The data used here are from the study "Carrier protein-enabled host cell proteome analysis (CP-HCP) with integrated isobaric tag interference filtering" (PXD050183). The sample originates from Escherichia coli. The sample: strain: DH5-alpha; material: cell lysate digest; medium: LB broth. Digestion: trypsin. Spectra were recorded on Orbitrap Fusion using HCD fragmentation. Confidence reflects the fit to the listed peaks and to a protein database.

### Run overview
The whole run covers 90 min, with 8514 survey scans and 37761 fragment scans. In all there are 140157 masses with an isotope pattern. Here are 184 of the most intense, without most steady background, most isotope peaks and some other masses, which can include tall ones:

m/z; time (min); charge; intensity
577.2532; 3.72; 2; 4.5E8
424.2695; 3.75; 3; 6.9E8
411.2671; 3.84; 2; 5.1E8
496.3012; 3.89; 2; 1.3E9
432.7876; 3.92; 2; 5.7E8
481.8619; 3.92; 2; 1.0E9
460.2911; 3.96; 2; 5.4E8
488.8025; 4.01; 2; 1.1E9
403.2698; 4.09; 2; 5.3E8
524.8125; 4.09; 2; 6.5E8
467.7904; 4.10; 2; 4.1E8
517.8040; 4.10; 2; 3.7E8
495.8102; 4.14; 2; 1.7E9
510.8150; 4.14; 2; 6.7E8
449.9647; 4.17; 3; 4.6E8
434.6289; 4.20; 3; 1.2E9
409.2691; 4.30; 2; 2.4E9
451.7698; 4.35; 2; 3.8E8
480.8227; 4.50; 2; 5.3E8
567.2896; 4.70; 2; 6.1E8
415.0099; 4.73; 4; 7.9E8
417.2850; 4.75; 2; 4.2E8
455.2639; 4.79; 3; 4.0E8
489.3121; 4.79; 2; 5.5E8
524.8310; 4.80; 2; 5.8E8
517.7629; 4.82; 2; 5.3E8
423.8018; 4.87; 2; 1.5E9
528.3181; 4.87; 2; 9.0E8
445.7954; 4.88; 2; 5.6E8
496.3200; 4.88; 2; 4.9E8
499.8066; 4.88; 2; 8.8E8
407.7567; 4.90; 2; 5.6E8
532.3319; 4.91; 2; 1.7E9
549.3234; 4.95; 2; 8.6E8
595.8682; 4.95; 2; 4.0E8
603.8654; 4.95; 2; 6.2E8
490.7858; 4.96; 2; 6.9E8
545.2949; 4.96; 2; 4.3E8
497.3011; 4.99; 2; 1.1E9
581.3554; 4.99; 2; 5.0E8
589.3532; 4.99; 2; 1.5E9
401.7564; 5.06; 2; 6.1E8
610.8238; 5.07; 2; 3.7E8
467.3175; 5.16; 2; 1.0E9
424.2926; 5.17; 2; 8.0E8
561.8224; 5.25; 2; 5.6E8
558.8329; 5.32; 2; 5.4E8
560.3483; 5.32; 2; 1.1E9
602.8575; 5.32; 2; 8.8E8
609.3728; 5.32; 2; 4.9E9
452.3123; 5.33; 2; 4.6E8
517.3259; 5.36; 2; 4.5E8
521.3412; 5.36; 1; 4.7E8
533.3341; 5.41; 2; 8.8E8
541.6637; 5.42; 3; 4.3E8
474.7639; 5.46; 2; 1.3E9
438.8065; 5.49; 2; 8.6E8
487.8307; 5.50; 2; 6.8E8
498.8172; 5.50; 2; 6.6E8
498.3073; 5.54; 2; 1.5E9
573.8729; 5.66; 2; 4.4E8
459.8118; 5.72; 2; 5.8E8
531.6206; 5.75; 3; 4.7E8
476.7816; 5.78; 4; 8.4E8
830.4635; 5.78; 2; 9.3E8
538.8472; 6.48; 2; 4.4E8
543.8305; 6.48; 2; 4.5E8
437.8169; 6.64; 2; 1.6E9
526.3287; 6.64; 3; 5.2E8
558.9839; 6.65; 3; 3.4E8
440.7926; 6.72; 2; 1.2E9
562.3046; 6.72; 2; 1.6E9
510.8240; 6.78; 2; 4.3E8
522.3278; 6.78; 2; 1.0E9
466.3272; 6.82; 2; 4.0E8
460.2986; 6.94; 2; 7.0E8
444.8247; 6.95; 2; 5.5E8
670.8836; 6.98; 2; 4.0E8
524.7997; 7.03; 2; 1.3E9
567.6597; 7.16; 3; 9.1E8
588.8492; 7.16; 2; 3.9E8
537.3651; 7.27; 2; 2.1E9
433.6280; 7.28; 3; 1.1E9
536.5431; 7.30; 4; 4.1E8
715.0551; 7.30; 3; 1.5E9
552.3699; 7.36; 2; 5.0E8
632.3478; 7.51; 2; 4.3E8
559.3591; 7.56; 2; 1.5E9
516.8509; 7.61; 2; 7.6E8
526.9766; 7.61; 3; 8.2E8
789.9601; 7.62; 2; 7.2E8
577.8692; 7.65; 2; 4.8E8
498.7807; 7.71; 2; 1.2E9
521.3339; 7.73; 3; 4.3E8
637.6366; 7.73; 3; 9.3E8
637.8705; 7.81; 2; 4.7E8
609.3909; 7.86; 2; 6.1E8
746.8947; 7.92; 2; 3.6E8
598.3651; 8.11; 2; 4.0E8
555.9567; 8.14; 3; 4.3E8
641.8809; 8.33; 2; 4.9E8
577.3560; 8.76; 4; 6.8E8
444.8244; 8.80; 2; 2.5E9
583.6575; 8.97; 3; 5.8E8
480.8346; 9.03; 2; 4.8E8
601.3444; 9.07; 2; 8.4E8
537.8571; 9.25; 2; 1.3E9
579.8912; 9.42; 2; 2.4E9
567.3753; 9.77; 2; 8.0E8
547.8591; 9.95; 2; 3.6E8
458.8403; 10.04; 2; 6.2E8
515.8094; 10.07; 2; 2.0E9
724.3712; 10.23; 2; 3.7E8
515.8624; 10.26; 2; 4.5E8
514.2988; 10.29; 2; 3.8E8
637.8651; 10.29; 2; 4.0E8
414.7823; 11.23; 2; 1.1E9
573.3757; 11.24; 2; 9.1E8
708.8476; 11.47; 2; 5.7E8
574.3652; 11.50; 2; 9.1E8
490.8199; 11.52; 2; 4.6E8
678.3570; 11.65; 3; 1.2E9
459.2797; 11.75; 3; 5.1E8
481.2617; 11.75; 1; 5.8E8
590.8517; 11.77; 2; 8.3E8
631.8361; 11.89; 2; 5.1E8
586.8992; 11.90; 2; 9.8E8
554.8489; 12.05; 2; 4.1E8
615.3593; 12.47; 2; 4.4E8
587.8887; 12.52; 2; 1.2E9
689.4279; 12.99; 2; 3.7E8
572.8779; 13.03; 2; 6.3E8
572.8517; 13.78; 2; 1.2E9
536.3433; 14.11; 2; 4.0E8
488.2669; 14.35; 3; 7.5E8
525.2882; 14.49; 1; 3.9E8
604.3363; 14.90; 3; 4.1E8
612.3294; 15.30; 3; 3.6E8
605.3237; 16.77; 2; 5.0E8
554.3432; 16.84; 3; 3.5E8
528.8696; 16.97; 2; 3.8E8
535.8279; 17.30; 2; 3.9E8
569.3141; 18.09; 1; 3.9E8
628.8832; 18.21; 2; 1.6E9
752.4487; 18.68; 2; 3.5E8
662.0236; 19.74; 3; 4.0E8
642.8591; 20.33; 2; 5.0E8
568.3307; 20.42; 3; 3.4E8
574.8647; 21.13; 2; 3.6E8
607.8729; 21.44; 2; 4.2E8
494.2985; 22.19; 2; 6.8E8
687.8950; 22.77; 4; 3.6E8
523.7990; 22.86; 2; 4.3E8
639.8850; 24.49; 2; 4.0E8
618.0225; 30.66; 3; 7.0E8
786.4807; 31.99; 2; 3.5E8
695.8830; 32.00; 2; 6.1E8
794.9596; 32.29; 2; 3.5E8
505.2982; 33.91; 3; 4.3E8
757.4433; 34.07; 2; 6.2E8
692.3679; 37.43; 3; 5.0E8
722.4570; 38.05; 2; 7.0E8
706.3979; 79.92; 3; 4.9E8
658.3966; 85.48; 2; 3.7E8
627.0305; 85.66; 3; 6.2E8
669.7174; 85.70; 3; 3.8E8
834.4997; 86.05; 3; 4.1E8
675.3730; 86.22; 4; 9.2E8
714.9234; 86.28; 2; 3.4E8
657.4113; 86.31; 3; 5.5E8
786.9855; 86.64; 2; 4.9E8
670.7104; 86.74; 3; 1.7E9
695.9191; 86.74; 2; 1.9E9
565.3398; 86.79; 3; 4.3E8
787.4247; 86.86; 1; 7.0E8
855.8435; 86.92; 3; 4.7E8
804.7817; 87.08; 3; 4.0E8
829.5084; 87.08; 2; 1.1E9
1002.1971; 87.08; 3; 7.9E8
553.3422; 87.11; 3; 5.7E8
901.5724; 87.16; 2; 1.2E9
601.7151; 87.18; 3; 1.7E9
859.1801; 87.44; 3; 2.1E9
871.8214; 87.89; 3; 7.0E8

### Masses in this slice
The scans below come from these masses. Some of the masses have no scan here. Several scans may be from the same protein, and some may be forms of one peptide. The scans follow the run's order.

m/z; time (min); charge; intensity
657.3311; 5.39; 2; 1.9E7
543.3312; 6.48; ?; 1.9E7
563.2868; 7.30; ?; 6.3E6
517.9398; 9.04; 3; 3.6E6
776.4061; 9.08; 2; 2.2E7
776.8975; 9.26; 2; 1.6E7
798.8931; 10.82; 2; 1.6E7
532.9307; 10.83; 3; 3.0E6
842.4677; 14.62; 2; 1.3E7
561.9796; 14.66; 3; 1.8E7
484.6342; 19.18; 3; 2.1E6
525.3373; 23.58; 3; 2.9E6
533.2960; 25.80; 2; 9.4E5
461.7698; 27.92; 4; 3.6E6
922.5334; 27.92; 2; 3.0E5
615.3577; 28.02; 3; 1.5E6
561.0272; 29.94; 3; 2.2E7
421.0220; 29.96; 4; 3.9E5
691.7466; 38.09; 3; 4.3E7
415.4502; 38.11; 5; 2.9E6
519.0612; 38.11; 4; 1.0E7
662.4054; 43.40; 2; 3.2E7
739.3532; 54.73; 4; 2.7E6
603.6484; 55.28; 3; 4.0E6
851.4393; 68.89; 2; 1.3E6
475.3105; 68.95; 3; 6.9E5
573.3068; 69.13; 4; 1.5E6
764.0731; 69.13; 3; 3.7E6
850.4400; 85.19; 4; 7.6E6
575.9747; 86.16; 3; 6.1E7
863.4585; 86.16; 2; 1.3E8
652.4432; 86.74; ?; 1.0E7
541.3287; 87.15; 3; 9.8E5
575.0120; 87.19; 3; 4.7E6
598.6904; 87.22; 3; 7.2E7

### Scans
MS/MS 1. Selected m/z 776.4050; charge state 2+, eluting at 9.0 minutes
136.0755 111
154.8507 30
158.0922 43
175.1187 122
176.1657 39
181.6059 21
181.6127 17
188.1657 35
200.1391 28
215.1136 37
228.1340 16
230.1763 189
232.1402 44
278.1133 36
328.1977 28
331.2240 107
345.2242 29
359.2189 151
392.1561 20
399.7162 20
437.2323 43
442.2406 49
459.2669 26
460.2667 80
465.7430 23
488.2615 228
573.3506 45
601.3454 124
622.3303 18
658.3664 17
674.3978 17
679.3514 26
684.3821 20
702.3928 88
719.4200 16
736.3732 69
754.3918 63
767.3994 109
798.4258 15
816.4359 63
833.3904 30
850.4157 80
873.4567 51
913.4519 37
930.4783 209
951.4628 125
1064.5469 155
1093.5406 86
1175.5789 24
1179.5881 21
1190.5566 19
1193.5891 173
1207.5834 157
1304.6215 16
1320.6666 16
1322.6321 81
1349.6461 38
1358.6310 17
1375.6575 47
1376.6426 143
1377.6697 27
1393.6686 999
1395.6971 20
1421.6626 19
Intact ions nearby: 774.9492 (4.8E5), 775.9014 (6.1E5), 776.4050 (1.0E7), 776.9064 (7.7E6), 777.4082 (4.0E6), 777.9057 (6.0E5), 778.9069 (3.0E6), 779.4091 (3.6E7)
What it could be:
- [TMT6plex]-EELTNGGYNIGR (confidence 99%)
Assigned peaks: 488.26 is b2+, 930.48 is b7+, 1193.59 is y11+, 1207.58 is b9+, 1064.55 is y10+, 951.46 is y9+, 601.35 is b3+, 175.12 is y1+, 136.08 is Imm-Y, 767.40 is prec-H2O++, 702.39 is b4+, 1093.54 is b8+, 850.42 is y8+, 460.27 is a2+, 736.37 is y7+, 816.44 is b5+, 873.46 is b6+, 442.24 is y4-NH3+, 573.35 is a3+, 232.14 is y2+, 158.09 is y1-NH3+, 215.11 is y2-NH3+, 913.45 is b7-NH3+, 278.11 is internal YN, 833.39 is y8-NH3+, 345.22 is y3+, 200.14 is internal NI-CO, 328.20 is y3-NH3+, 1377.67 is b11+, 679.35 is y6+, 459.27 is y4+, 1175.58 is y11-H2O+, 1179.59 is a9+, 684.38 is b4-H2O+, 392.16 is internal NGGY, 1190.56 is b9-NH3+, 622.33 is y5+, 228.13 is internal NI, 1320.67 is b10+, 798.43 is b5-H2O+

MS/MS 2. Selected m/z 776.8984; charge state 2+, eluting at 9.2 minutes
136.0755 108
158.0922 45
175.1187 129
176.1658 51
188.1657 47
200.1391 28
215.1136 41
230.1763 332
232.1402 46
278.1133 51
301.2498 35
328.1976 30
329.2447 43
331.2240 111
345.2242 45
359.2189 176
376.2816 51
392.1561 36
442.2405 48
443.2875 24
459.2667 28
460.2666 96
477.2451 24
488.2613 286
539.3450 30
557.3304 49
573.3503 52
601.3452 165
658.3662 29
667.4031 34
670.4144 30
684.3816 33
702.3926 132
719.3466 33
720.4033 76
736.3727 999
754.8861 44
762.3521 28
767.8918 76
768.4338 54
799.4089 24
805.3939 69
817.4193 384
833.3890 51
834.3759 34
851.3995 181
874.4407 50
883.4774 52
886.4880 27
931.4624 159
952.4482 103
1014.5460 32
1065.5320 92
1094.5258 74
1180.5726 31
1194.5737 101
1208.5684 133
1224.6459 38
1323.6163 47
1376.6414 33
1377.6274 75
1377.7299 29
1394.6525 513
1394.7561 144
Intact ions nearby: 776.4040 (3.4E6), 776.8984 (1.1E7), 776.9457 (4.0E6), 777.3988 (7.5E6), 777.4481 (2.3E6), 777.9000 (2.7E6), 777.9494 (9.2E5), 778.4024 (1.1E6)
Against scan 1, this peptide measures about 0.99 Da heavier. Shared peaks include that scan's b2+, b3+, b4+, y1+, y2+, y3+, y4+ and y7+. Shifted by that mass: that scan's b5+ to 817.42, b6+ to 874.44, b7+ to 931.46, b8+ to 1094.53, b9+ to 1208.57.
What it could be:
- [TMT6plex]-EELTN[Deamidated]GGYNIGR (confidence 99%)
Assigned peaks: 736.37 is y7+, 817.42 is b5+, 488.26 is b2+, 851.40 is y8+, 359.22 is b1+, 601.35 is b3+, 931.46 is b7+, 1208.57 is b9+, 702.39 is b4+, 175.12 is y1+, 331.22 is a1+, 136.08 is Imm-Y, 952.45 is y9+, 1194.57 is y11+, 460.27 is a2+, 1065.53 is y10+, 767.89 is prec-H2O++, 1094.53 is b8+, 573.35 is a3+, 278.11 is internal YN, 874.44 is b6+, 442.24 is y4-NH3+, 232.14 is y2+, 345.22 is y3+, 158.09 is y1-NH3+, 215.11 is y2-NH3+, 392.16 is internal GGYN, 834.38 is y8-NH3+, 684.38 is b4-H2O+, 719.35 is y7-NH3+, 1180.57 is a9+, 328.20 is y3-NH3+, 459.27 is y4+, 799.41 is b5-H2O+

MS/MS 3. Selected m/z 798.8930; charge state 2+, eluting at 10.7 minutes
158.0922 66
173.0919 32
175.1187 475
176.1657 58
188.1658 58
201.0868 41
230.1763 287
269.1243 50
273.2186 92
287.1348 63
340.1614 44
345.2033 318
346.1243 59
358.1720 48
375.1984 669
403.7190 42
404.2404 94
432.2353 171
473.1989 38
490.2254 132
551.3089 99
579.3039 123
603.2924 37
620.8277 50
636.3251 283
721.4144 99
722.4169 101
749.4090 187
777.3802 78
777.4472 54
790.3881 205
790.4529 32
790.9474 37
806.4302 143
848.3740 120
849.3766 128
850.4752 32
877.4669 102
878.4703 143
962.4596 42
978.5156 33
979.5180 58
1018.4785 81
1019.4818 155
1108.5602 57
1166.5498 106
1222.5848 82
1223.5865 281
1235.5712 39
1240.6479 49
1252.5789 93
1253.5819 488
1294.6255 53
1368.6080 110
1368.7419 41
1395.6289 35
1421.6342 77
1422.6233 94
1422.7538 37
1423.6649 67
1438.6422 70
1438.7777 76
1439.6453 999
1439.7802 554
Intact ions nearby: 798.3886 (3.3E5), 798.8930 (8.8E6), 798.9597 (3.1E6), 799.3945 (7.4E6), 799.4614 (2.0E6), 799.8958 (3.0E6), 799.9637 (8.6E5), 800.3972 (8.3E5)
What it could be:
- [TMT6plex]-DSFGIGATEDAER (confidence 99%)
Assigned peaks: 375.20 is y3+, 175.12 is y1+, 345.20 is b1+, 636.33 is b4+, 790.39 is prec-NH3++, 749.41 is b5+, 432.24 is b2+, 806.43 is b6+, 490.23 is y4+, 849.38 is y8+ 13C, 579.30 is b3+, 848.37 is y8+, 877.47 is b7+, 721.41 is a5+, 551.31 is a3+, 404.24 is a2+, 1252.58 is y12+, 1222.58 is b10+, 1018.48 is y10+, 158.09 is y1-NH3+, 287.13 is y2-NH3+, 346.12 is internal TED, 358.17 is y3-NH3+, 201.09 is internal AE, 1235.57 is y12-NH3+, 473.20 is y4-NH3+, 978.52 is b8+, 173.09 is internal AT

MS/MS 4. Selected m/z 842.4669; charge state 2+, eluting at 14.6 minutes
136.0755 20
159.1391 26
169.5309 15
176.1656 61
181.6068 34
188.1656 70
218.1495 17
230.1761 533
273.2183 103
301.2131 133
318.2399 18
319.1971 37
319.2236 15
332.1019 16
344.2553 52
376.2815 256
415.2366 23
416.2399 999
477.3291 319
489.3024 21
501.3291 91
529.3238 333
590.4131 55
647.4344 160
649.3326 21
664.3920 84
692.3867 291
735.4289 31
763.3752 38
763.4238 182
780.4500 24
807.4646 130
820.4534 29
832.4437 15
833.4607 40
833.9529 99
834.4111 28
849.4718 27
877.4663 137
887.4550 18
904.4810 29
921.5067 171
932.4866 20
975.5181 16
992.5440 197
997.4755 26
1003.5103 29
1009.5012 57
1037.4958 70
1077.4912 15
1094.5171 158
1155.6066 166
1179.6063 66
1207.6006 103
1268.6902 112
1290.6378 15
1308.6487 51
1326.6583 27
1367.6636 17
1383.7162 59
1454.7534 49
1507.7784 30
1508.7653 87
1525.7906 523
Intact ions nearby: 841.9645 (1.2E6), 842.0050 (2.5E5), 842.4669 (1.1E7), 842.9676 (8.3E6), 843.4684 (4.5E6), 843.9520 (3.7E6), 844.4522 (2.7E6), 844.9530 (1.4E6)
What it could be:
- [TMT6plex]-ADIYANC[Carbamidomethyl]GITK[TMT6plex] (confidence 99%)
Assigned peaks: 416.24 is b2+, 529.32 is b3+, 477.33 is y2+, 692.39 is b4+, 376.28 is y1+, 992.54 is y7+, 763.42 is b5+, 921.51 is y6+, 1155.61 is y8+, 647.43 is y4+, 1094.52 is b8+, 877.47 is b6+, 301.21 is b1+, 807.46 is y5+, 1268.69 is y9+, 1207.60 is b9+, 273.22 is a1+, 833.95 is prec-NH3++, 501.33 is a3+, 664.39 is a4+, 1037.50 is b7+, 1179.61 is a9+, 1383.72 is y10+, 1009.50 is a7+, 590.41 is y3+, 1308.65 is b10+, 833.46 is prec-H2O++, 735.43 is a5+, 904.48 is y6-NH3+, 849.47 is a6+, 136.08 is Imm-Y, 332.10 is internal NC[Carbamidomethyl]G, 975.52 is y7-NH3+, 1077.49 is b8-NH3+, 1290.64 is b10-H2O+

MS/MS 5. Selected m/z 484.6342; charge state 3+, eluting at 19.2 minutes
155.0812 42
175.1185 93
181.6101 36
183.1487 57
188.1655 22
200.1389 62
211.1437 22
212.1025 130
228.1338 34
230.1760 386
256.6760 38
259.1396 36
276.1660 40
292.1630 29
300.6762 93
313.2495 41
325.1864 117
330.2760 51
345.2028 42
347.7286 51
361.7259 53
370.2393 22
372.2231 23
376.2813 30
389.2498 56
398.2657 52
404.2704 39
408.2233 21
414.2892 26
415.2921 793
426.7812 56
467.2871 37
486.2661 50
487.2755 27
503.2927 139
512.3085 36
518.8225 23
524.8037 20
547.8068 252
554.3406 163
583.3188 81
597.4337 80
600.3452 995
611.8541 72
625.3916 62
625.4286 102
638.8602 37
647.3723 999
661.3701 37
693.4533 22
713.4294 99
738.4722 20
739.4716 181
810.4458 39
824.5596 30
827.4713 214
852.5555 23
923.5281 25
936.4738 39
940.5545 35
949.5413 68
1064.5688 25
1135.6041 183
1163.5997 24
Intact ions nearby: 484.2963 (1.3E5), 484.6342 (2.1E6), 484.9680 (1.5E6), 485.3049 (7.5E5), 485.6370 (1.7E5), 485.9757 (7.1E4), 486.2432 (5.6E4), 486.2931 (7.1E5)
What it could be:
- K[TMT6plex]GPLNLPNLTR (confidence 90%)
- [TMT6plex]-KGPLNLPNLTR (confidence 5%)
Assigned peaks under the best match: 600.35 is y5+, 827.47 is y7+, 739.47 is b5+, 503.29 is y4+, 212.10 is internal PN, 325.19 is internal PLN, 625.43 is b4+, 713.43 is y6+, 300.68 is y5++, 175.12 is y1+, 583.32 is y5-NH3+, 200.14 is internal LN-CO, 183.15 is internal PL-CO, 426.78 is b6++, 389.25 is y3+, 361.73 is b5-NH3++, 486.27 is y4-NH3+, 155.08 is internal GP, 276.17 is y2+, 810.45 is y7-NH3+, 256.68 is b3++, 259.14 is y2-NH3+, 940.55 is y8+, 228.13 is internal LN, 824.56 is a6+, 292.16 is y5-NH3++, 923.53 is y8-NH3+, 372.22 is y3-NH3+, 852.56 is b6+, 370.24 is b5++, 211.14 is internal PL

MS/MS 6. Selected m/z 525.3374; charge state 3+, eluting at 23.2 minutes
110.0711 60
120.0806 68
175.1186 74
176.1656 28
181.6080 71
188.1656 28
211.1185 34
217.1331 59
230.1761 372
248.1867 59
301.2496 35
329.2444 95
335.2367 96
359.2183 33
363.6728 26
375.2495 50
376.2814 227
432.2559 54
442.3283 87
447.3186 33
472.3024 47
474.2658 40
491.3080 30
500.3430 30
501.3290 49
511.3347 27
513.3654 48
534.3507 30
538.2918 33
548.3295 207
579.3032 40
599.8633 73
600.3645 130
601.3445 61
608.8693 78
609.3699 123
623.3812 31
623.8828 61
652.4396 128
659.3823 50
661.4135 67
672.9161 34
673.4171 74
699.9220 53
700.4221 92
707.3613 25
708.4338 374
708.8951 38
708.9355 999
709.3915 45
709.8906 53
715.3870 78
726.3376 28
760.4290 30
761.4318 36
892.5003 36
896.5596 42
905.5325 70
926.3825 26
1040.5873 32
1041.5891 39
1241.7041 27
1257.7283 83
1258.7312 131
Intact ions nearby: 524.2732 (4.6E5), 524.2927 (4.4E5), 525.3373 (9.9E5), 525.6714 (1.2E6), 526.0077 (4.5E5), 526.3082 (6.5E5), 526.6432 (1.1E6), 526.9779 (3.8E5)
What it could be:
- [TMT6plex]-VIARPFIGDK[TMT6plex] (confidence 99%)
Assigned peaks: 376.28 is y1+, 548.33 is y3+, 652.44 is b4-NH3+, 335.24 is b4++, 329.24 is b1+, 442.33 is b2+, 599.86 is b9++, 905.53 is y6+, 120.08 is Imm-F, 661.41 is y4+, 375.25 is b5-NH3++, 513.37 is b3+, 896.56 is b6-NH3+, 301.25 is a1+, 623.38 is y9++, 491.31 is y2+

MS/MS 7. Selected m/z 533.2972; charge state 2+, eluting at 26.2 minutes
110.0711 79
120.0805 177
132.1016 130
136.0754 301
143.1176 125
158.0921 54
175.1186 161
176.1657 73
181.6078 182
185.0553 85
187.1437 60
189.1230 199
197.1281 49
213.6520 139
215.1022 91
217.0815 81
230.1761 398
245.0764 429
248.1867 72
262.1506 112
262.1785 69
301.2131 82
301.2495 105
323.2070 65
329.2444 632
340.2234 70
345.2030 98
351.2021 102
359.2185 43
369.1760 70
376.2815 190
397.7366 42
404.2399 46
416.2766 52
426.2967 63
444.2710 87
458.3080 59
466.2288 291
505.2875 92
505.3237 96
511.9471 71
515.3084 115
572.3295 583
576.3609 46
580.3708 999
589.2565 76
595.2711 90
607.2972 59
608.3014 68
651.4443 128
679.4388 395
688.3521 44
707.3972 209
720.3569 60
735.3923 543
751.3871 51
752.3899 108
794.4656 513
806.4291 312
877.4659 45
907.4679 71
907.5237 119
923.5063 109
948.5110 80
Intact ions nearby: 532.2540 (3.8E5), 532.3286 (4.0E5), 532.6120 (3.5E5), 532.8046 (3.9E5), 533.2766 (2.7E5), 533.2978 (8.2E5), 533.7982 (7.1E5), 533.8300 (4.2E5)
What it could be:
- [TMT6plex]-DVAGYAAGL (confidence 99%)
Assigned peaks: 572.33 is b4+, 735.39 is b5+, 806.43 is b6+, 136.08 is Imm-Y, 707.40 is a5+, 189.12 is y2+, 132.10 is y1+, 515.31 is b3+, 345.20 is b1+, 444.27 is b2+, 416.28 is a2+, 877.47 is b7+

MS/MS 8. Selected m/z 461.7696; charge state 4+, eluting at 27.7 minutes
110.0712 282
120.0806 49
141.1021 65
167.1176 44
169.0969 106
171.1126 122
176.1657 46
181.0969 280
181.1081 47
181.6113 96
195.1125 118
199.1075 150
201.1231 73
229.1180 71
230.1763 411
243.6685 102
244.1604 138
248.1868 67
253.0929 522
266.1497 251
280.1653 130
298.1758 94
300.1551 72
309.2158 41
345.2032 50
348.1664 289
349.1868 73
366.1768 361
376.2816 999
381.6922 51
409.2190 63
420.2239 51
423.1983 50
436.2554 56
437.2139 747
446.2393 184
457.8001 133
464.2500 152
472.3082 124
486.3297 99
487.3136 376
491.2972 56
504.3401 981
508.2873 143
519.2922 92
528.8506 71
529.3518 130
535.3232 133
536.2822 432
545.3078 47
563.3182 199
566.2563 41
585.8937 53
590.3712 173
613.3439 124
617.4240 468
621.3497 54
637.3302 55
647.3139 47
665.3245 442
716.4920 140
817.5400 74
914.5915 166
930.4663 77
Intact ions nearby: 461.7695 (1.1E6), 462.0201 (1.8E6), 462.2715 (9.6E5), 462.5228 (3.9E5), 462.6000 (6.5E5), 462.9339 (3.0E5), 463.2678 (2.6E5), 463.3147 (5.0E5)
What it could be:
- HDLAVEPPAPTVLQK[TMT6plex] (confidence 99%)
Assigned peaks: 376.28 is y1+, 504.34 is y2+, 437.21 is b4+, 253.09 is b2+, 617.42 is y3+, 665.32 is b6+, 536.28 is b5+, 487.31 is y2-NH3+, 366.18 is b3+, 348.17 is b3-H2O+, 110.07 is Imm-H, 181.10 is internal PT-H2O, 266.15 is internal PPA, 563.32 is internal PPAPTV, 590.37 is y9++, 914.59 is y6+, 464.25 is internal PPAPT, 199.11 is internal PT, 508.29 is a5+, 716.49 is y4+, 244.16 is y2-NH3++, 457.80 is y6++, 280.17 is internal PTV-H2O, 171.11 is internal AV, 195.11 is internal PP, 169.10 is internal PA, 486.33 is y2-H2O+, 298.18 is internal PTV, 930.47 is b9+, 817.54 is y5+, 201.12 is internal TV, 300.16 is internal DLA, 229.12 is internal DL, 141.10 is internal PA-CO, 409.22 is a4+, 637.33 is a6+, 381.69 is b7++, 647.31 is b6-H2O+, 167.12 is internal PP-CO, 309.22 is y3++

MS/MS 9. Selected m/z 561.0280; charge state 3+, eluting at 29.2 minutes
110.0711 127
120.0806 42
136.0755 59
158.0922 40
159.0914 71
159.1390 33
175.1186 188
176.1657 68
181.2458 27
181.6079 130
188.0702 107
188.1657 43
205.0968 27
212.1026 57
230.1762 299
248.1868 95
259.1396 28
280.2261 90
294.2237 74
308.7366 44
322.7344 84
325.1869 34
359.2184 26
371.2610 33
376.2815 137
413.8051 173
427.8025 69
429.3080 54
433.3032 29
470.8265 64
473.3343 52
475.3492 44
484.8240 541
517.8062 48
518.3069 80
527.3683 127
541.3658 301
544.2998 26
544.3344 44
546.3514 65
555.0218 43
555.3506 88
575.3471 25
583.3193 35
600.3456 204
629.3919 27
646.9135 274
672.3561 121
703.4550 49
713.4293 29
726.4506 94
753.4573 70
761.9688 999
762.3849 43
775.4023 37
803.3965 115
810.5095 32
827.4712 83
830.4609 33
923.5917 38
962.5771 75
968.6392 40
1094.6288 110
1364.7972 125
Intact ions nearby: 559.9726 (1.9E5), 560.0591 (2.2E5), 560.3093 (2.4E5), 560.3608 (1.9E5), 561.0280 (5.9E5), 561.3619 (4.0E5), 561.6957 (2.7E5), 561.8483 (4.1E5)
Compared with scan 5, this peptide measures about 229.18 Da heavier. Shared peaks include scan 5's y1+, y5+, y6+ and y7+. Moved by the same mass, divided by the ion's charge: scan 5's b3++ to 371.26, b5+ to 968.64, b5++ to 484.82, b6++ to 541.37.
What it could be:
- [TMT6plex]-K[TMT6plex]GPLNLPNLTR (confidence 99%)
Assigned peaks: 484.82 is b5++, 541.37 is b6++, 646.91 is b8++, 600.35 is y5+, 175.12 is y1+, 1094.63 is y10+, 555.35 is prec-NH3+++, 322.73 is b2++, 827.47 is y7+, 294.22 is b1++, 427.80 is b4++, 703.46 is b9++, 555.02 is prec-H2O+++, 158.09 is y1-NH3+, 968.64 is b5+, 583.32 is y5-NH3+, 325.19 is internal PLN, 371.26 is b3++, 713.43 is y6+, 259.14 is y2-NH3+

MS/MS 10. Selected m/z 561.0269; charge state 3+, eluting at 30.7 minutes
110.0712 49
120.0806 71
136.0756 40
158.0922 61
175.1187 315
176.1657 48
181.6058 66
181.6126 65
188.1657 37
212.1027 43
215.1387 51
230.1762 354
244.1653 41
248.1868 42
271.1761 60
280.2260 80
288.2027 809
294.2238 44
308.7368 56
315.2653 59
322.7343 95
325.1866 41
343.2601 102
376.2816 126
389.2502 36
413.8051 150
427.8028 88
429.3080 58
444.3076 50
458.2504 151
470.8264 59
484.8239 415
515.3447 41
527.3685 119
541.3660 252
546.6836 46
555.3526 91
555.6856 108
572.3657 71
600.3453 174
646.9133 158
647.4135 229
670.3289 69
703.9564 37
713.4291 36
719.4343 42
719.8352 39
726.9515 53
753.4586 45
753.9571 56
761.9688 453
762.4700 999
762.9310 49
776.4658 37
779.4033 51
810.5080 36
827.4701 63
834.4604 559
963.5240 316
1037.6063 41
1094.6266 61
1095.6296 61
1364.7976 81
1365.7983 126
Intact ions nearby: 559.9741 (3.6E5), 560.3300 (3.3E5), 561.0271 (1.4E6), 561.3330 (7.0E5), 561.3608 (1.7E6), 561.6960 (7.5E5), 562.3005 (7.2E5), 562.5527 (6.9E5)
Same precursor as scan 9, but 2 min later. Recurring here: that scan's b5++, b6++, b8++, y1+, y5+, y6+, y7+ and y10+.
What it could be:
- [TMT6plex]-K[TMT6plex]GPLNLPNLTR (confidence 98%)
Assigned peaks: 484.82 is b5++, 175.12 is y1+, 541.37 is b6++, 647.41 is b8++ 13C, 600.35 is y5+, 646.91 is b8++, 555.69 is prec-NH3+++ 13C, 322.73 is b2++, 555.35 is prec-NH3+++, 427.80 is b4++, 827.47 is y7+, 158.09 is y1-NH3+, 1095.63 is y10+ 13C, 1094.63 is y10+, 325.19 is internal PLN, 1037.61 is y9+, 389.25 is y3+, 713.43 is y6+

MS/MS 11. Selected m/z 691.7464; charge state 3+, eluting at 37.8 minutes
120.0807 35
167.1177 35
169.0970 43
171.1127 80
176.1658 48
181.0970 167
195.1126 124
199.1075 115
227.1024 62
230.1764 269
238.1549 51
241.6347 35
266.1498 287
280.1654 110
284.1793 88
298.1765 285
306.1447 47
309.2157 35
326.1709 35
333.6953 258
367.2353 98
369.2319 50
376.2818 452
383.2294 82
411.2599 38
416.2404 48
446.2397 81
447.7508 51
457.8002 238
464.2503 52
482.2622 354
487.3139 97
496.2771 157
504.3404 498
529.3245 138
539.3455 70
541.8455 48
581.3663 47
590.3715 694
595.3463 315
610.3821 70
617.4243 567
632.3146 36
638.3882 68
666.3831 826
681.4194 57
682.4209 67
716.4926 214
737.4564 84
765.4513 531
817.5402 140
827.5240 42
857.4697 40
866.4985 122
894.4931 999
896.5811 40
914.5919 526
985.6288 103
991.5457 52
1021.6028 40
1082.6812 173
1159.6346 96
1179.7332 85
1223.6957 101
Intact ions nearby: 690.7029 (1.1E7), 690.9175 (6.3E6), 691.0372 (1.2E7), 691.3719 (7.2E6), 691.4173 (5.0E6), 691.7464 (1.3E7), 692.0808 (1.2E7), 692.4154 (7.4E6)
Compared with scan 8, the neutral mass is about 229.17 Da heavier. The peaks in common include scan 8's y2+, y3+, y3++, y4+, y5+, y6+, y6++ and y9++. Moved by the same mass: scan 8's b2+ to 482.26, b3+ to 595.35, b4+ to 666.38, b5+ to 765.45, b6+ to 894.49.
What it could be:
- [TMT6plex]-HDLAVEPPAPTVLQK[TMT6plex] (confidence 99%)
Assigned peaks: 894.49 is b6+, 666.38 is b4+, 590.37 is y9++, 617.42 is y3+, 765.45 is b5+, 914.59 is y6+, 504.34 is y2+, 376.28 is y1+, 482.26 is b2+, 595.35 is b3+, 266.15 is internal PPA, 298.18 is b3++, 333.70 is b4++, 457.80 is y6++, 716.49 is y4+, 1082.68 is y8+, 181.10 is internal PT-H2O, 496.28 is b7++, 817.54 is y5+, 195.11 is internal PP, 866.50 is a6+, 199.11 is internal PT, 985.63 is y7+, 367.24 is b1+, 487.31 is y2-NH3+, 1159.63 is b9+, 1179.73 is y9+, 737.46 is a5+, 383.23 is b5++, 171.11 is internal AV, 638.39 is a4+, 227.10 is internal EP, 464.25 is b2-H2O+, 991.55 is b7+, 447.75 is b6++, 541.85 is y8++, 581.37 is y9-H2O++, 169.10 is internal PA, 896.58 is y6-H2O+, 411.26 is internal PTVL, 309.22 is y3++, 326.17 is internal VEP, 167.12 is internal PP-CO, 241.63 is b2++

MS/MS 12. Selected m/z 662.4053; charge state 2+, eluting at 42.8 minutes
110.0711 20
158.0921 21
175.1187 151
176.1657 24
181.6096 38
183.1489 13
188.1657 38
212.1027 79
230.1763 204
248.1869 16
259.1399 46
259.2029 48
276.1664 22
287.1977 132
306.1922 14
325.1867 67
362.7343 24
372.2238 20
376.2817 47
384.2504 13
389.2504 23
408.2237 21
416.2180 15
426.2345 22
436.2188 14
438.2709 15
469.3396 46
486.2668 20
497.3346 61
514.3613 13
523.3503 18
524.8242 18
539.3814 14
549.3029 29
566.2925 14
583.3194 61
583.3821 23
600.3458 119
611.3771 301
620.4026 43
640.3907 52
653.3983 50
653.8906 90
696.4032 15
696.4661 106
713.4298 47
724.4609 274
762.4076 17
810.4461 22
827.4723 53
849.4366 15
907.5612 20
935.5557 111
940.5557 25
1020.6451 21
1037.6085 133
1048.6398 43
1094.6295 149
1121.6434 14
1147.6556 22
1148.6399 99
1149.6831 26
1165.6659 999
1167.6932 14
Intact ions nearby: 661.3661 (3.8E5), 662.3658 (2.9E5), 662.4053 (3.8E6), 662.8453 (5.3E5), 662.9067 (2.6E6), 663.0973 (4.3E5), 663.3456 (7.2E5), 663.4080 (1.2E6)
Compared with scan 5, this peptide measures about 128.08 Da lighter. Shared peaks include scan 5's y1+, y2+, y3+, y5+, y6+, y7+ and y8+. Shifted by that mass: scan 5's b5+ to 611.38 (b4+ here), b6+ to 724.46 (b5+ here).
What it could be:
- [TMT6plex]-GPLNLPNLTR (confidence 99%)
Assigned peaks: 611.38 is b4+, 724.46 is b5+, 175.12 is y1+, 1037.61 is y9+, 600.35 is y5+, 935.56 is b7+, 653.89 is prec-NH3++, 212.10 is internal PN, 325.19 is internal PLN, 583.32 is y5-NH3+, 827.47 is y7+, 653.40 is prec-H2O++, 713.43 is y6+, 259.14 is y2-NH3+, 1048.64 is b8+, 1149.68 is b9+, 940.56 is y8+, 389.25 is y3+, 426.23 is internal PNLT, 276.17 is y2+, 810.45 is y7-NH3+, 1020.65 is a8+, 158.09 is y1-NH3+, 486.27 is y4-NH3+, 372.22 is y3-NH3+, 907.56 is a7+, 696.40 is y6-NH3+, 438.27 is internal PLNL

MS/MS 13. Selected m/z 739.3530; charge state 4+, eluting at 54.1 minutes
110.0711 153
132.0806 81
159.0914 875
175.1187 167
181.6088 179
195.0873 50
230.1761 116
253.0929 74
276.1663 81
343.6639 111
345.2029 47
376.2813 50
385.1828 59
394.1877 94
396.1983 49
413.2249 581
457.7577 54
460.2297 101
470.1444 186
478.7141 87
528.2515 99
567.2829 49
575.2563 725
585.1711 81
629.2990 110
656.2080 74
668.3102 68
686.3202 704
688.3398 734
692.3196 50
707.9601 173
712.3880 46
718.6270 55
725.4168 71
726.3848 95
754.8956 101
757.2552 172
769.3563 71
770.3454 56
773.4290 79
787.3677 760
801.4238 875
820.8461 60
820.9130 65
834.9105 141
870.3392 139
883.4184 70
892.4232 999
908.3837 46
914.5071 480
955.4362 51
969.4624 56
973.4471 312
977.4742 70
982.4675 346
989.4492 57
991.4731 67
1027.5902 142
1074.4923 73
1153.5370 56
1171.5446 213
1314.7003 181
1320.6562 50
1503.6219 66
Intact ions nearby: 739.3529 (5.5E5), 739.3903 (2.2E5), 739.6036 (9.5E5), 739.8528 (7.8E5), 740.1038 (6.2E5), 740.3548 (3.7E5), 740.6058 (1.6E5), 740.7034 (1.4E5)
What it could be:
- [TMT6plex]-DDDILILTADHGC[Carbamidomethyl]DPTWTGTDHTR (confidence 99%)
Assigned peaks: 892.42 is b14++, 159.09 is Imm-W, 801.42 is b5+, 787.37 is y7+, 688.34 is b4+, 575.26 is b3+, 686.32 is y6+, 413.22 is y3+, 914.51 is b6+, 982.47 is b16-H2O++, 973.45 is y8+, 1171.54 is y10+, 470.14 is internal DHGC[Carbamidomethyl], 1314.70 is b10+, 175.12 is y1+, 110.07 is Imm-H, 1027.59 is b7+, 834.91 is b13++, 343.66 is y6++, 629.30 is y5+, 754.90 is b12++, 460.23 is b2+, 528.25 is y4+, 726.38 is b11++, 394.19 is y7++, 478.71 is y8-NH3++, 276.17 is y2+, 253.09 is internal DH, 1074.49 is y9+, 769.36 is y7-H2O+, 883.42 is b14-H2O++, 668.31 is y6-H2O+, 991.47 is b16++, 1503.62 is y13+, 820.85 is y14++, 385.18 is y7-H2O++, 770.35 is y7-NH3+, 1153.54 is y10-H2O+, 955.44 is y8-H2O+, 195.09 is internal HG, 396.20 is y3-NH3+, 345.20 is b1+

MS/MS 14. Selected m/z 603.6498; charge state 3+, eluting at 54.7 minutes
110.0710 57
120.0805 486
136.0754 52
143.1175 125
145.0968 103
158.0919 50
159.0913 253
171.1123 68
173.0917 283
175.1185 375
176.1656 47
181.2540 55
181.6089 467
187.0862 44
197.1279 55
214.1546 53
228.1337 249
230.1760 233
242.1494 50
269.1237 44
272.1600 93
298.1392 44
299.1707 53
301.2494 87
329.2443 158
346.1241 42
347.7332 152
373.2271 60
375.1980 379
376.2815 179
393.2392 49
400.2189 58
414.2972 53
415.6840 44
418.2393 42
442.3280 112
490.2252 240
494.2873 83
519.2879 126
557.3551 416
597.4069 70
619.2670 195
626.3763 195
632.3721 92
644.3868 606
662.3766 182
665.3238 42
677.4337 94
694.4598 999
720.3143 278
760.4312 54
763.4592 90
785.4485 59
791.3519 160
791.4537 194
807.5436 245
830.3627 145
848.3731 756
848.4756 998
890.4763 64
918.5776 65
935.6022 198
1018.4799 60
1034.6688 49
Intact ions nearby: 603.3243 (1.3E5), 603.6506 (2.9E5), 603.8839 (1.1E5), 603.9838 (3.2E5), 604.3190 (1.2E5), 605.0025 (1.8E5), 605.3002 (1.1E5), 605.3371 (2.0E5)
Relative to scan 3, this peptide measures about 212.16 Da heavier. The peaks in common include scan 3's y1+, y3+, y4+, y8+ and y10+. Shifted by that mass: that scan's b1+ to 557.36 (b3+ here), b2+ to 644.39 (b4+ here), b3+ to 791.45 (b5+ here), b4+ to 848.48 (b6+ here).
What it could be:
- [TMT6plex]-VLDSFGIGATEDAER (confidence 99%)
Assigned peaks: 848.48 is b6+, 848.37 is y8+, 644.39 is b4+, 120.08 is Imm-F, 557.36 is b3+, 375.20 is y3+, 175.12 is y1+, 173.09 is internal AT, 720.31 is y6+, 228.13 is internal GIG, 490.23 is y4+, 626.38 is b4-H2O+, 619.27 is y5+, 791.45 is b5+, 791.35 is y7+, 830.36 is y8-H2O+, 143.12 is internal GI-CO, 442.33 is b2+, 145.10 is internal AT-CO, 763.46 is a5+, 171.11 is internal GI, 1018.48 is y10+, 299.17 is internal GIGA, 242.15 is internal IGA, 158.09 is y1-NH3+, 415.68 is y8-H2O++, 346.12 is internal TED

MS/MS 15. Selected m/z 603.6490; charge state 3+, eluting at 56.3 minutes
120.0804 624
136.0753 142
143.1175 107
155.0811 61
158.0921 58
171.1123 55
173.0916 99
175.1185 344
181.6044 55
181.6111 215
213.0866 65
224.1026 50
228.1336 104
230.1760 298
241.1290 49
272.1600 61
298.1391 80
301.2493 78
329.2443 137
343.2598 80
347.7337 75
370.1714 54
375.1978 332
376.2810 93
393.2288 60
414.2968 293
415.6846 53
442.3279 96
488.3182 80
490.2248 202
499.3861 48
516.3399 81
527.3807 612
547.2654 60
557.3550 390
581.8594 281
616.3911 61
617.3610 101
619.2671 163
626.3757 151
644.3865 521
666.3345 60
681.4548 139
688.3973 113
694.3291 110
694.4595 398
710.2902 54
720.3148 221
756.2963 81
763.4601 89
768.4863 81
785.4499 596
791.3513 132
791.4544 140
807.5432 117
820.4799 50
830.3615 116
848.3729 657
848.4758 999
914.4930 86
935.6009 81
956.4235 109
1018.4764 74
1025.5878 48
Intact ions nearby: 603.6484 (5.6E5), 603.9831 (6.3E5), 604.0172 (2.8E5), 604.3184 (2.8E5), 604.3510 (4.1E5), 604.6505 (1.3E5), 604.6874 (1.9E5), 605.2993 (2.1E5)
Same precursor as scan 14, but 2 min later. Shared peaks include that scan's y1+, y3+, y4+, y5+, y6+, y7+, y8+ and y10+.
What it could be:
- [TMT6plex]-VLDSFGIGATEDAER (confidence 99%)
Assigned peaks: 848.48 is b6+, 848.37 is y8+, 120.08 is Imm-F, 644.39 is b4+, 557.36 is b3+, 175.12 is y1+, 375.20 is y3+, 720.31 is y6+, 490.22 is y4+, 619.27 is y5+, 626.38 is b4-H2O+, 791.45 is b5+, 791.35 is y7+, 830.36 is y8-H2O+, 143.12 is internal GI-CO, 228.13 is internal GIG, 173.09 is internal AT, 1018.48 is y10+, 155.08 is internal AT-H2O, 158.09 is y1-NH3+, 171.11 is internal GI, 415.68 is y8-H2O++, 820.48 is a6+

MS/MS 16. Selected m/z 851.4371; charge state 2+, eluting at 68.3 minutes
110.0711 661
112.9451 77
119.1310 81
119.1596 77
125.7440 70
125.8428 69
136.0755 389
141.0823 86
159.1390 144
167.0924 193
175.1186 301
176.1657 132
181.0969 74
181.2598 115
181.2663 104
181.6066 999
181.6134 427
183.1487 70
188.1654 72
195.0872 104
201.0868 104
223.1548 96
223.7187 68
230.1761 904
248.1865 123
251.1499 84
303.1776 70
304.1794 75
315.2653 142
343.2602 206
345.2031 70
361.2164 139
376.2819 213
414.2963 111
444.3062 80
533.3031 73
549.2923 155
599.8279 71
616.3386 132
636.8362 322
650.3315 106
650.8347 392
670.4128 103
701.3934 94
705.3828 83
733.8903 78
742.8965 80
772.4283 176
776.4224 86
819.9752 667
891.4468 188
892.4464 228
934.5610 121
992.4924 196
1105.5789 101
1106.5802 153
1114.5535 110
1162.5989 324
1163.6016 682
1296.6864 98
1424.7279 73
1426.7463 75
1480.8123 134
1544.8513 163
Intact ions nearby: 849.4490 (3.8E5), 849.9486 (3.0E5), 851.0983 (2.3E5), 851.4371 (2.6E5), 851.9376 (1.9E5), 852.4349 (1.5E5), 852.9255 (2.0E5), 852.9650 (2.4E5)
What it could be:
- [TMT6plex]-FGDVGADTLGHIAEA (confidence 75%)
Assigned peaks: 110.07 is Imm-H, 1162.60 is b10+, 992.49 is b8+, 891.45 is b7+, 549.29 is b3+, 650.33 is b11++, 201.09 is y2-H2O+, 1105.58 is b9+, 776.42 is b6+, 705.38 is b5+

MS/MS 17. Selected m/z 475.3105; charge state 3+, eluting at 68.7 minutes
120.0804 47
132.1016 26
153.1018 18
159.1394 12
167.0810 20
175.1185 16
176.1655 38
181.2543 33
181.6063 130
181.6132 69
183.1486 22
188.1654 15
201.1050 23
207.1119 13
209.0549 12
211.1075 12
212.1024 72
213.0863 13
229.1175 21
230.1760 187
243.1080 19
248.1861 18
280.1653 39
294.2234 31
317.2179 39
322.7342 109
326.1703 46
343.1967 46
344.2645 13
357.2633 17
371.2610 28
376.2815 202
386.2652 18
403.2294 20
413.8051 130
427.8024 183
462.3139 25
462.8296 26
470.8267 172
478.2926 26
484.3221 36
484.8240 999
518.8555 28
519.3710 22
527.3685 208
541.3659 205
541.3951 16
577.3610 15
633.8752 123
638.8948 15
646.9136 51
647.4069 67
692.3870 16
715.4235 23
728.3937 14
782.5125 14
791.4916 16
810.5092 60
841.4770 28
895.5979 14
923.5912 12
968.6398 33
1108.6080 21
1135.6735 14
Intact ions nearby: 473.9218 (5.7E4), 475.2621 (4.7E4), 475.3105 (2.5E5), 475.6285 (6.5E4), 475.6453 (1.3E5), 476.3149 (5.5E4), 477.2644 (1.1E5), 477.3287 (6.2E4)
Against scan 10, the neutral mass is about 257.15 Da lighter. Recurring here: scan 10's b2++, b4++, b5++, b6++ and b8++. Moved by the same mass: scan 10's y3+ to 132.10 (y1+ here), y5+ to 343.20 (y3+ here).
What it could be:
- [TMT6plex]-K[TMT6plex]GPLNLPNL (confidence 99%)
Assigned peaks: 484.82 is b5++, 541.37 is b6++, 427.80 is b4++, 322.73 is b2++, 646.91 is b8++, 326.17 is y3-NH3+, 343.20 is y3+, 968.64 is b5+, 294.22 is b1++, 371.26 is b3++, 132.10 is y1+, 229.12 is y2-NH3+

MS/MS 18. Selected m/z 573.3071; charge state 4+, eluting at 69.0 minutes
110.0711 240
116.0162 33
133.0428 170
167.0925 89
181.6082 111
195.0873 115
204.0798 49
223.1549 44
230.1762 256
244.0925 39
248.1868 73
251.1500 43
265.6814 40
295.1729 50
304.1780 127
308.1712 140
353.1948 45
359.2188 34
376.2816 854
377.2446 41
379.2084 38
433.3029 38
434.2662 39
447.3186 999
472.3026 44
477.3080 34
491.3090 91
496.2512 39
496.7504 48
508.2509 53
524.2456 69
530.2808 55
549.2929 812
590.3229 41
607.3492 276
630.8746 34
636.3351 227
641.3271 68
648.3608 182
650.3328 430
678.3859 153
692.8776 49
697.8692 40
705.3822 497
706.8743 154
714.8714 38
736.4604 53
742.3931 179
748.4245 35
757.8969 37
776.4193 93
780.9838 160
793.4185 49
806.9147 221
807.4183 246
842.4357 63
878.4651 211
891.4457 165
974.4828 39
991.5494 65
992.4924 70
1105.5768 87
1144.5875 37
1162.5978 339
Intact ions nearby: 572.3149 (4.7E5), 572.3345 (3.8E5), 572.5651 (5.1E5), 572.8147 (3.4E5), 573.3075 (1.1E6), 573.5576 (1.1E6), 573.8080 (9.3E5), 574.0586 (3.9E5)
What it could be:
- [TMT6plex]-FGDVGADTLGHIAEAC[Carbamidomethyl]AK[TMT6plex] (confidence 99%)
Assigned peaks: 447.32 is y2+, 376.28 is y1+, 549.29 is b3+, 705.38 is b5+, 650.33 is b11++, 1162.60 is b10+, 607.35 is y3+, 807.42 is y5+, 110.07 is Imm-H, 806.91 is b14++, 878.47 is y6+, 648.36 is b4+, 742.39 is b13++, 133.04 is Imm-C(cam), 891.45 is b7+, 706.87 is b12++, 678.39 is y4+, 308.17 is internal LGH, 304.18 is y3++, 195.09 is internal GH, 776.42 is b6+, 167.09 is internal GH-CO, 1105.58 is b9+, 992.49 is b8+, 641.33 is b11-H2O++, 991.55 is y7+, 842.44 is b15++, 793.42 is y13++, 223.15 is internal HI-CO, 251.15 is internal HI, 377.24 is b1+, 590.32 is y3-NH3+, 697.87 is b12-H2O++, 434.27 is b2+, 244.09 is internal GAD, 974.48 is b8-H2O+, 379.21 is internal GHIA, 1144.59 is b10-H2O+, 757.90 is y12++, 748.42 is a6+

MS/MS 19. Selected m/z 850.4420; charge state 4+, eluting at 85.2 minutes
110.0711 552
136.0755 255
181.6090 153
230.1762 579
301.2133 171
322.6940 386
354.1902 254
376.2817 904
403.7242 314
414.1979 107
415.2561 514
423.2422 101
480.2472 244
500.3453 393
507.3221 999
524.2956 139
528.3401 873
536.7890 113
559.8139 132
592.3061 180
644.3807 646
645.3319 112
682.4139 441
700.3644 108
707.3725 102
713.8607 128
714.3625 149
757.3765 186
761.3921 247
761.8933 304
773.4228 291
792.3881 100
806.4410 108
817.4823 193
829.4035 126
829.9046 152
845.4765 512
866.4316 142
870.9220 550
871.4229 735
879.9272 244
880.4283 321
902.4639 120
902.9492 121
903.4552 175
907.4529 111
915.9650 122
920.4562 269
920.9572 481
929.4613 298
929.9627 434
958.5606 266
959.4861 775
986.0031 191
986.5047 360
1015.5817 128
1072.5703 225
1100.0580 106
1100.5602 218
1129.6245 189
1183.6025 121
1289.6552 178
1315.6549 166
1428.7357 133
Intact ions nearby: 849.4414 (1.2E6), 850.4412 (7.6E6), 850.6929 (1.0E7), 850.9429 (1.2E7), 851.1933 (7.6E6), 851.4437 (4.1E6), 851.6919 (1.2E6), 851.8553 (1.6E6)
What it could be:
- [TMT6plex]-ANLPGYLGNC[Carbamidomethyl]HSSGTVILDQLGEEHMK[TMT6plex] (confidence 99%)
Assigned peaks: 507.32 is y2+, 376.28 is y1+, 528.34 is b3+, 959.49 is y6+, 871.42 is b15-NH3++, 644.38 is y3+, 110.07 is Imm-H, 870.92 is b15-H2O++, 415.26 is b2+, 845.48 is b6+, 920.96 is b16-NH3++, 682.41 is b5+, 929.96 is b16++ 13C, 500.35 is a3+, 322.69 is y3++, 986.50 is b17++ 13C, 880.43 is b15++ 13C, 929.46 is b16++, 773.42 is y4+, 920.46 is b16-H2O++, 958.56 is b7+, 136.08 is Imm-Y, 879.93 is b15++, 480.25 is y6++, 1072.57 is y7+, 1100.56 is b19++ 13C, 817.48 is a6+, 986.00 is b17++, 1129.62 is b9+, 757.38 is b12++, 592.31 is y8-NH3++, 1289.66 is b10+, 1315.65 is y9+, 829.90 is b14++ 13C, 714.36 is b11++ 13C, 1428.74 is y10+, 713.86 is b11++, 1015.58 is b8+, 829.40 is b14++, 1183.60 is y8-NH3+, 902.46 is y5+, 536.79 is y7++, 414.20 is internal DQLG, 1100.06 is b19++, 792.39 is b13-NH3++

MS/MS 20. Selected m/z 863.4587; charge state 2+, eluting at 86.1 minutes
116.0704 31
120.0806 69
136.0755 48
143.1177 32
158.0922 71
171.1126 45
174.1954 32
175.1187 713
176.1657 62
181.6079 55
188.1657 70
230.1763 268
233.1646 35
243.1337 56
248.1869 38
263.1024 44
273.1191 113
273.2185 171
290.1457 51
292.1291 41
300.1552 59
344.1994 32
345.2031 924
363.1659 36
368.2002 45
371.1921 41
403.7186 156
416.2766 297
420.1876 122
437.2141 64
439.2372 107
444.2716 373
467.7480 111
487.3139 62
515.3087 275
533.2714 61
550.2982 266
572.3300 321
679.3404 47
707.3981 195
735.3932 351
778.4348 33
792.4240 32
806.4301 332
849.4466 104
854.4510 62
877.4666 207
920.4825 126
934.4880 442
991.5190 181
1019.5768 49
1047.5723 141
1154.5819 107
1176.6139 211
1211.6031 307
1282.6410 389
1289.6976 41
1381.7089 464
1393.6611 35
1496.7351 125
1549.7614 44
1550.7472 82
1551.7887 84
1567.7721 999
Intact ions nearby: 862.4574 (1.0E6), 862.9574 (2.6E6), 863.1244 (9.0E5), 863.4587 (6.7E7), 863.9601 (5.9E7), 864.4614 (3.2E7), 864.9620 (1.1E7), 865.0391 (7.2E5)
Compared with scan 7, this peptide measures about 660.32 Da heavier. The peaks in common include scan 7's b3+, b4+, b5+, b6+ and b7+. Shifted by that mass: scan 7's y1+ to 792.42 (y6+ here), y2+ to 849.45 (y7+ here).
What it could be:
- [TMT6plex]-DVAGYAAGLELFDR (confidence 99%)
Assigned peaks: 175.12 is y1+, 1381.71 is y13+, 934.49 is b8+, 1282.64 is y12+, 735.39 is b5+, 806.43 is b6+, 572.33 is b4+, 1211.60 is y11+, 515.31 is b3+, 550.30 is y4+, 1176.61 is b10+, 877.47 is b7+, 991.52 is y9+, 1047.57 is b9+, 920.48 is y8+, 420.19 is y3-NH3+, 273.12 is y2-NH3+, 1154.58 is y10+, 849.45 is y7+, 1551.79 is b13+, 158.09 is y1-NH3+, 120.08 is Imm-F, 437.21 is y3+, 854.45 is prec-H2O++, 533.27 is y4-NH3+, 300.16 is internal GLE, 243.13 is internal LE, 290.15 is y2+, 1019.58 is a9+, 136.08 is Imm-Y, 679.34 is y5+, 171.11 is internal VA, 263.10 is internal FD, 292.13 is internal AGY, 371.19 is internal AGLE, 1289.70 is b11+, 363.17 is internal AGYA, 778.43 is a6+, 792.42 is y6+, 143.12 is internal VA-CO

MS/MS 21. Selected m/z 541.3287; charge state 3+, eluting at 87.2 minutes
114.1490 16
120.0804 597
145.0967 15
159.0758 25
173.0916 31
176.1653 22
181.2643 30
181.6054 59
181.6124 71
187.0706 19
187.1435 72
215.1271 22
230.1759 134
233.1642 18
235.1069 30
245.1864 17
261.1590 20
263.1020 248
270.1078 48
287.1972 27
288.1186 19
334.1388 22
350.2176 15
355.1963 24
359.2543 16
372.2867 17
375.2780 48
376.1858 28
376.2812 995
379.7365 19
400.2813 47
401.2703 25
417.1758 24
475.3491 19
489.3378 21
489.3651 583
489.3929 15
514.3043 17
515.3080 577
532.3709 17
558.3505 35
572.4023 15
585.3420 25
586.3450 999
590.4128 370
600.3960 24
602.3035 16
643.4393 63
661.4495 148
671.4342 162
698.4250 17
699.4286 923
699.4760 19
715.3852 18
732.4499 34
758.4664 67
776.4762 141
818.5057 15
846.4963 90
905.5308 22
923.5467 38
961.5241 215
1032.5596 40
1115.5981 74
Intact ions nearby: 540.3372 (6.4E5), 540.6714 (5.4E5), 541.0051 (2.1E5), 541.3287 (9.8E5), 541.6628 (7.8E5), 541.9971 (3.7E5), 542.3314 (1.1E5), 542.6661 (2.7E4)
What it could be:
- [TMT6plex]-GLDALFDATIK[TMT6plex] (confidence 99%)
Assigned peaks: 586.35 is b4+, 376.28 is y1+, 699.43 is b5+, 120.08 is Imm-F, 489.37 is y2+, 515.31 is b3+, 590.41 is y3+, 961.52 is b7+, 671.43 is a5+, 661.45 is y4+, 776.48 is y5+, 846.50 is b6+, 1115.60 is b9-H2O+, 758.47 is y5-H2O+, 643.44 is y4-H2O+, 400.28 is b2+, 1032.56 is b8+, 923.55 is y6+, 558.35 is a4+, 287.20 is b1+, 905.53 is y6-H2O+, 379.74 is y5-H2O++, 245.19 is y2++, 372.29 is a2+, 359.25 is y1-NH3+, 572.40 is y3-H2O+, 818.51 is a6+

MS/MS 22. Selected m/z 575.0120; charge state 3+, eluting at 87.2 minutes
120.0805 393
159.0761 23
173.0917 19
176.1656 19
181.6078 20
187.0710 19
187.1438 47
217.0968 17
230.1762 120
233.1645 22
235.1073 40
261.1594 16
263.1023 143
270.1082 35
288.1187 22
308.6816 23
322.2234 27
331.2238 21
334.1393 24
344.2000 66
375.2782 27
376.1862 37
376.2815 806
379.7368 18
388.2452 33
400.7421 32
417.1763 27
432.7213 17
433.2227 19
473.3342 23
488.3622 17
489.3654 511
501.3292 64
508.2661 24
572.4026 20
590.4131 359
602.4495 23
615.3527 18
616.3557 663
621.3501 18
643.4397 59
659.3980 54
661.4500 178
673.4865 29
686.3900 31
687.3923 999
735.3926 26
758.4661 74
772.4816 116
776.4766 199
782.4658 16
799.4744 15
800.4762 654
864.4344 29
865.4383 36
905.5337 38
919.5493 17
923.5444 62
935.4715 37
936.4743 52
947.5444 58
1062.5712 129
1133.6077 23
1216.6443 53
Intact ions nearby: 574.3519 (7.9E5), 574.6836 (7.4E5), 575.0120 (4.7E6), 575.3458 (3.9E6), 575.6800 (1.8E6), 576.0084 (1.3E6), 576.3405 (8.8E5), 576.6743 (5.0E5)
Against scan 21, this peptide measures about 101.05 Da heavier. The peaks in common include scan 21's y1+, y2+, y3+, y4+, y5+ and y6+. Shifted by that mass: that scan's b1+ to 388.25 (b2+ here), b2+ to 501.33 (b3+ here), b3+ to 616.36 (b4+ here), b4+ to 687.39 (b5+ here), b5+ to 800.48 (b6+ here).
What it could be:
- [TMT6plex]-TGLDALFDATIK[TMT6plex] (confidence 99%)
Assigned peaks: 687.39 is b5+, 376.28 is y1+, 616.36 is b4+, 800.48 is b6+, 489.37 is y2+, 120.08 is Imm-F, 590.41 is y3+, 776.48 is y5+, 661.45 is y4+, 263.10 is internal FD, 1062.57 is b8+, 772.48 is a6+, 758.47 is y5-H2O+, 501.33 is b3+, 923.54 is y6+, 643.44 is y4-H2O+, 947.54 is b7+, 659.40 is y10-H2O++, 1216.64 is b10-H2O+, 235.11 is internal FD-CO, 905.53 is y6-H2O+, 270.11 is internal DAT-H2O, 388.25 is b2+, 322.22 is y4-H2O++, 473.33 is a3+, 1133.61 is b9+, 159.08 is internal DA-CO, 288.12 is internal DAT, 233.16 is internal LF-CO, 331.22 is b1+, 572.40 is y3-H2O+, 173.09 is internal AT, 187.07 is internal DA, 379.74 is y5-H2O++, 919.55 is a7+, 261.16 is internal LF, 782.47 is b6-H2O+

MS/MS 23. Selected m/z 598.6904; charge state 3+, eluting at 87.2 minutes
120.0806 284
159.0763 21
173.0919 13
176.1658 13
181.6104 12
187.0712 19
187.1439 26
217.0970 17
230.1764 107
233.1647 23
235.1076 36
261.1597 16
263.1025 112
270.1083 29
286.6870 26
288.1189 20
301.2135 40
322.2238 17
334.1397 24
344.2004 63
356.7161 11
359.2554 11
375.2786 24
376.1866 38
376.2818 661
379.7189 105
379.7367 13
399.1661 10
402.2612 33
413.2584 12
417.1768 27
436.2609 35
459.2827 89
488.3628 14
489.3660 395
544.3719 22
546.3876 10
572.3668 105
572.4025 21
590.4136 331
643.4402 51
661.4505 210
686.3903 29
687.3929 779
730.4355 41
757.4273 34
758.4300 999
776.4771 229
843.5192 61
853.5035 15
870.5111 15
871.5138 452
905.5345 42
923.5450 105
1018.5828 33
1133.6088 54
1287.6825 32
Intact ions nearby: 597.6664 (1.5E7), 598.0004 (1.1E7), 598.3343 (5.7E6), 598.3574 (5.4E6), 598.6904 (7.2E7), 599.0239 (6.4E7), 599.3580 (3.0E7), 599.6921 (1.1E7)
Compared with scan 22, this peptide measures about 71.04 Da heavier. The two peak together, so the shorter may have broken off the longer in the ion source. Shared peaks include that scan's y1+, y2+, y3+, y4+, y5+ and y6+. Shifted by that mass: that scan's b1+ to 402.26 (b2+ here), b2+ to 459.28 (b3+ here), b3+ to 572.37 (b4+ here), b4+ to 687.39 (b5+ here), b5+ to 758.43 (b6+ here).
What it could be:
- [TMT6plex]-ATGLDALFDATIK[TMT6plex] (confidence 99%)
Assigned peaks: 758.43 is b6+, 687.39 is b5+, 376.28 is y1+, 871.51 is b7+, 489.37 is y2+, 590.41 is y3+, 120.08 is Imm-F, 776.48 is y5+, 661.45 is y4+, 263.10 is internal FD, 572.37 is b4+, 923.55 is y6+, 459.28 is b3+, 843.52 is a7+, 1133.61 is b9+, 643.44 is y4-H2O+, 905.53 is y6-H2O+, 730.44 is a6+, 301.21 is b1+, 376.19 is internal LFD, 235.11 is internal FD-CO, 1018.58 is b8+, 402.26 is b2+, 1287.68 is b11-H2O+, 270.11 is internal DAT-H2O, 334.14 is internal FDA, 233.16 is internal LF-CO, 544.37 is a4+, 159.08 is internal TG, 572.40 is y3-H2O+, 288.12 is internal DAT, 187.07 is internal DA, 322.22 is y4-H2O++, 261.16 is internal LF, 853.50 is b7-H2O+, 379.74 is y5-H2O++, 173.09 is internal AT, 359.26 is y1-NH3+

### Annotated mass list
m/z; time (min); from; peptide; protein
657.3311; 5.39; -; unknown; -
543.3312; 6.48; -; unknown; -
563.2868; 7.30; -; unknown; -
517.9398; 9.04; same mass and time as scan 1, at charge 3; [TMT6plex]-EELTNGGYNIGR; deoB
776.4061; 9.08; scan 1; [TMT6plex]-EELTNGGYNIGR; deoB
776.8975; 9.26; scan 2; [TMT6plex]-EELTN[Deamidated]GGYNIGR; deoB
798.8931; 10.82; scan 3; [TMT6plex]-DSFGIGATEDAER; deoB
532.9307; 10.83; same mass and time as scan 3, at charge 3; [TMT6plex]-DSFGIGATEDAER; deoB
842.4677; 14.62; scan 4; [TMT6plex]-ADIYANC[Carbamidomethyl]GITK[TMT6plex]; deoB
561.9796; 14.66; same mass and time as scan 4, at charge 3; [TMT6plex]-ADIYANC[Carbamidomethyl]GITK[TMT6plex]; deoB
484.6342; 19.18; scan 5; K[TMT6plex]GPLNLPNLTR (site uncertain); deoB
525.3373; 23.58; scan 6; [TMT6plex]-VIARPFIGDK[TMT6plex]; deoB
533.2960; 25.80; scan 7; [TMT6plex]-DVAGYAAGL; deoB
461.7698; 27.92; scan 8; HDLAVEPPAPTVLQK[TMT6plex]; deoB
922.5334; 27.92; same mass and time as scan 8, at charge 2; HDLAVEPPAPTVLQK[TMT6plex]; deoB
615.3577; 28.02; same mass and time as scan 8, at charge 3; HDLAVEPPAPTVLQK[TMT6plex]; deoB
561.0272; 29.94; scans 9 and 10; [TMT6plex]-K[TMT6plex]GPLNLPNLTR; deoB
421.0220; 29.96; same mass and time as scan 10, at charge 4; [TMT6plex]-K[TMT6plex]GPLNLPNLTR; deoB
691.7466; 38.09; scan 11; [TMT6plex]-HDLAVEPPAPTVLQK[TMT6plex]; deoB
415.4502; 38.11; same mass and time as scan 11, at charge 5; [TMT6plex]-HDLAVEPPAPTVLQK[TMT6plex]; deoB
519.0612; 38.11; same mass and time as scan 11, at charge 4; [TMT6plex]-HDLAVEPPAPTVLQK[TMT6plex]; deoB
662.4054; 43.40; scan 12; [TMT6plex]-GPLNLPNLTR; deoB
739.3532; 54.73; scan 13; [TMT6plex]-DDDILILTADHGC[Carbamidomethyl]DPTWTGTDHTR; deoB
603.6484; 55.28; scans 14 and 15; [TMT6plex]-VLDSFGIGATEDAER; deoB
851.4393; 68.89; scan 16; [TMT6plex]-FGDVGADTLGHIAEA (uncertain); deoB, if the peptide is right
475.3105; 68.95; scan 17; [TMT6plex]-K[TMT6plex]GPLNLPNL; deoB
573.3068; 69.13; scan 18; [TMT6plex]-FGDVGADTLGHIAEAC[Carbamidomethyl]AK[TMT6plex]; deoB
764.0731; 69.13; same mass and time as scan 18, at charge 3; [TMT6plex]-FGDVGADTLGHIAEAC[Carbamidomethyl]AK[TMT6plex]; deoB
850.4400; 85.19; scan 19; [TMT6plex]-ANLPGYLGNC[Carbamidomethyl]HSSGTVILDQLGEEHMK[TMT6plex]; deoB
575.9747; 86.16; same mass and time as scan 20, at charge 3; [TMT6plex]-DVAGYAAGLELFDR; deoB
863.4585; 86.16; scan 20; [TMT6plex]-DVAGYAAGLELFDR; deoB
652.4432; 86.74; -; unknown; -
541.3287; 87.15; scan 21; [TMT6plex]-GLDALFDATIK[TMT6plex]; deoB
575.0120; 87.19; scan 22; [TMT6plex]-TGLDALFDATIK[TMT6plex]; deoB
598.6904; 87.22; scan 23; [TMT6plex]-ATGLDALFDATIK[TMT6plex]; deoB

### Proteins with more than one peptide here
- Scans 1, 2, 3, 4, 5, 6, 7, 8, 9, 10, 11, 12, 13, 14, 15, 17, 18, 19, 20, 21, 22 and 23: 17 peptides of Phosphopentomutase (deoB, P0A6K8). These scans cover residues 8-40, 48-58, 136-162, 199-220, 231-245, 261-271, 275-287, 314-327 and 338-361 of its 407 residues. Scan 16 may belong here too.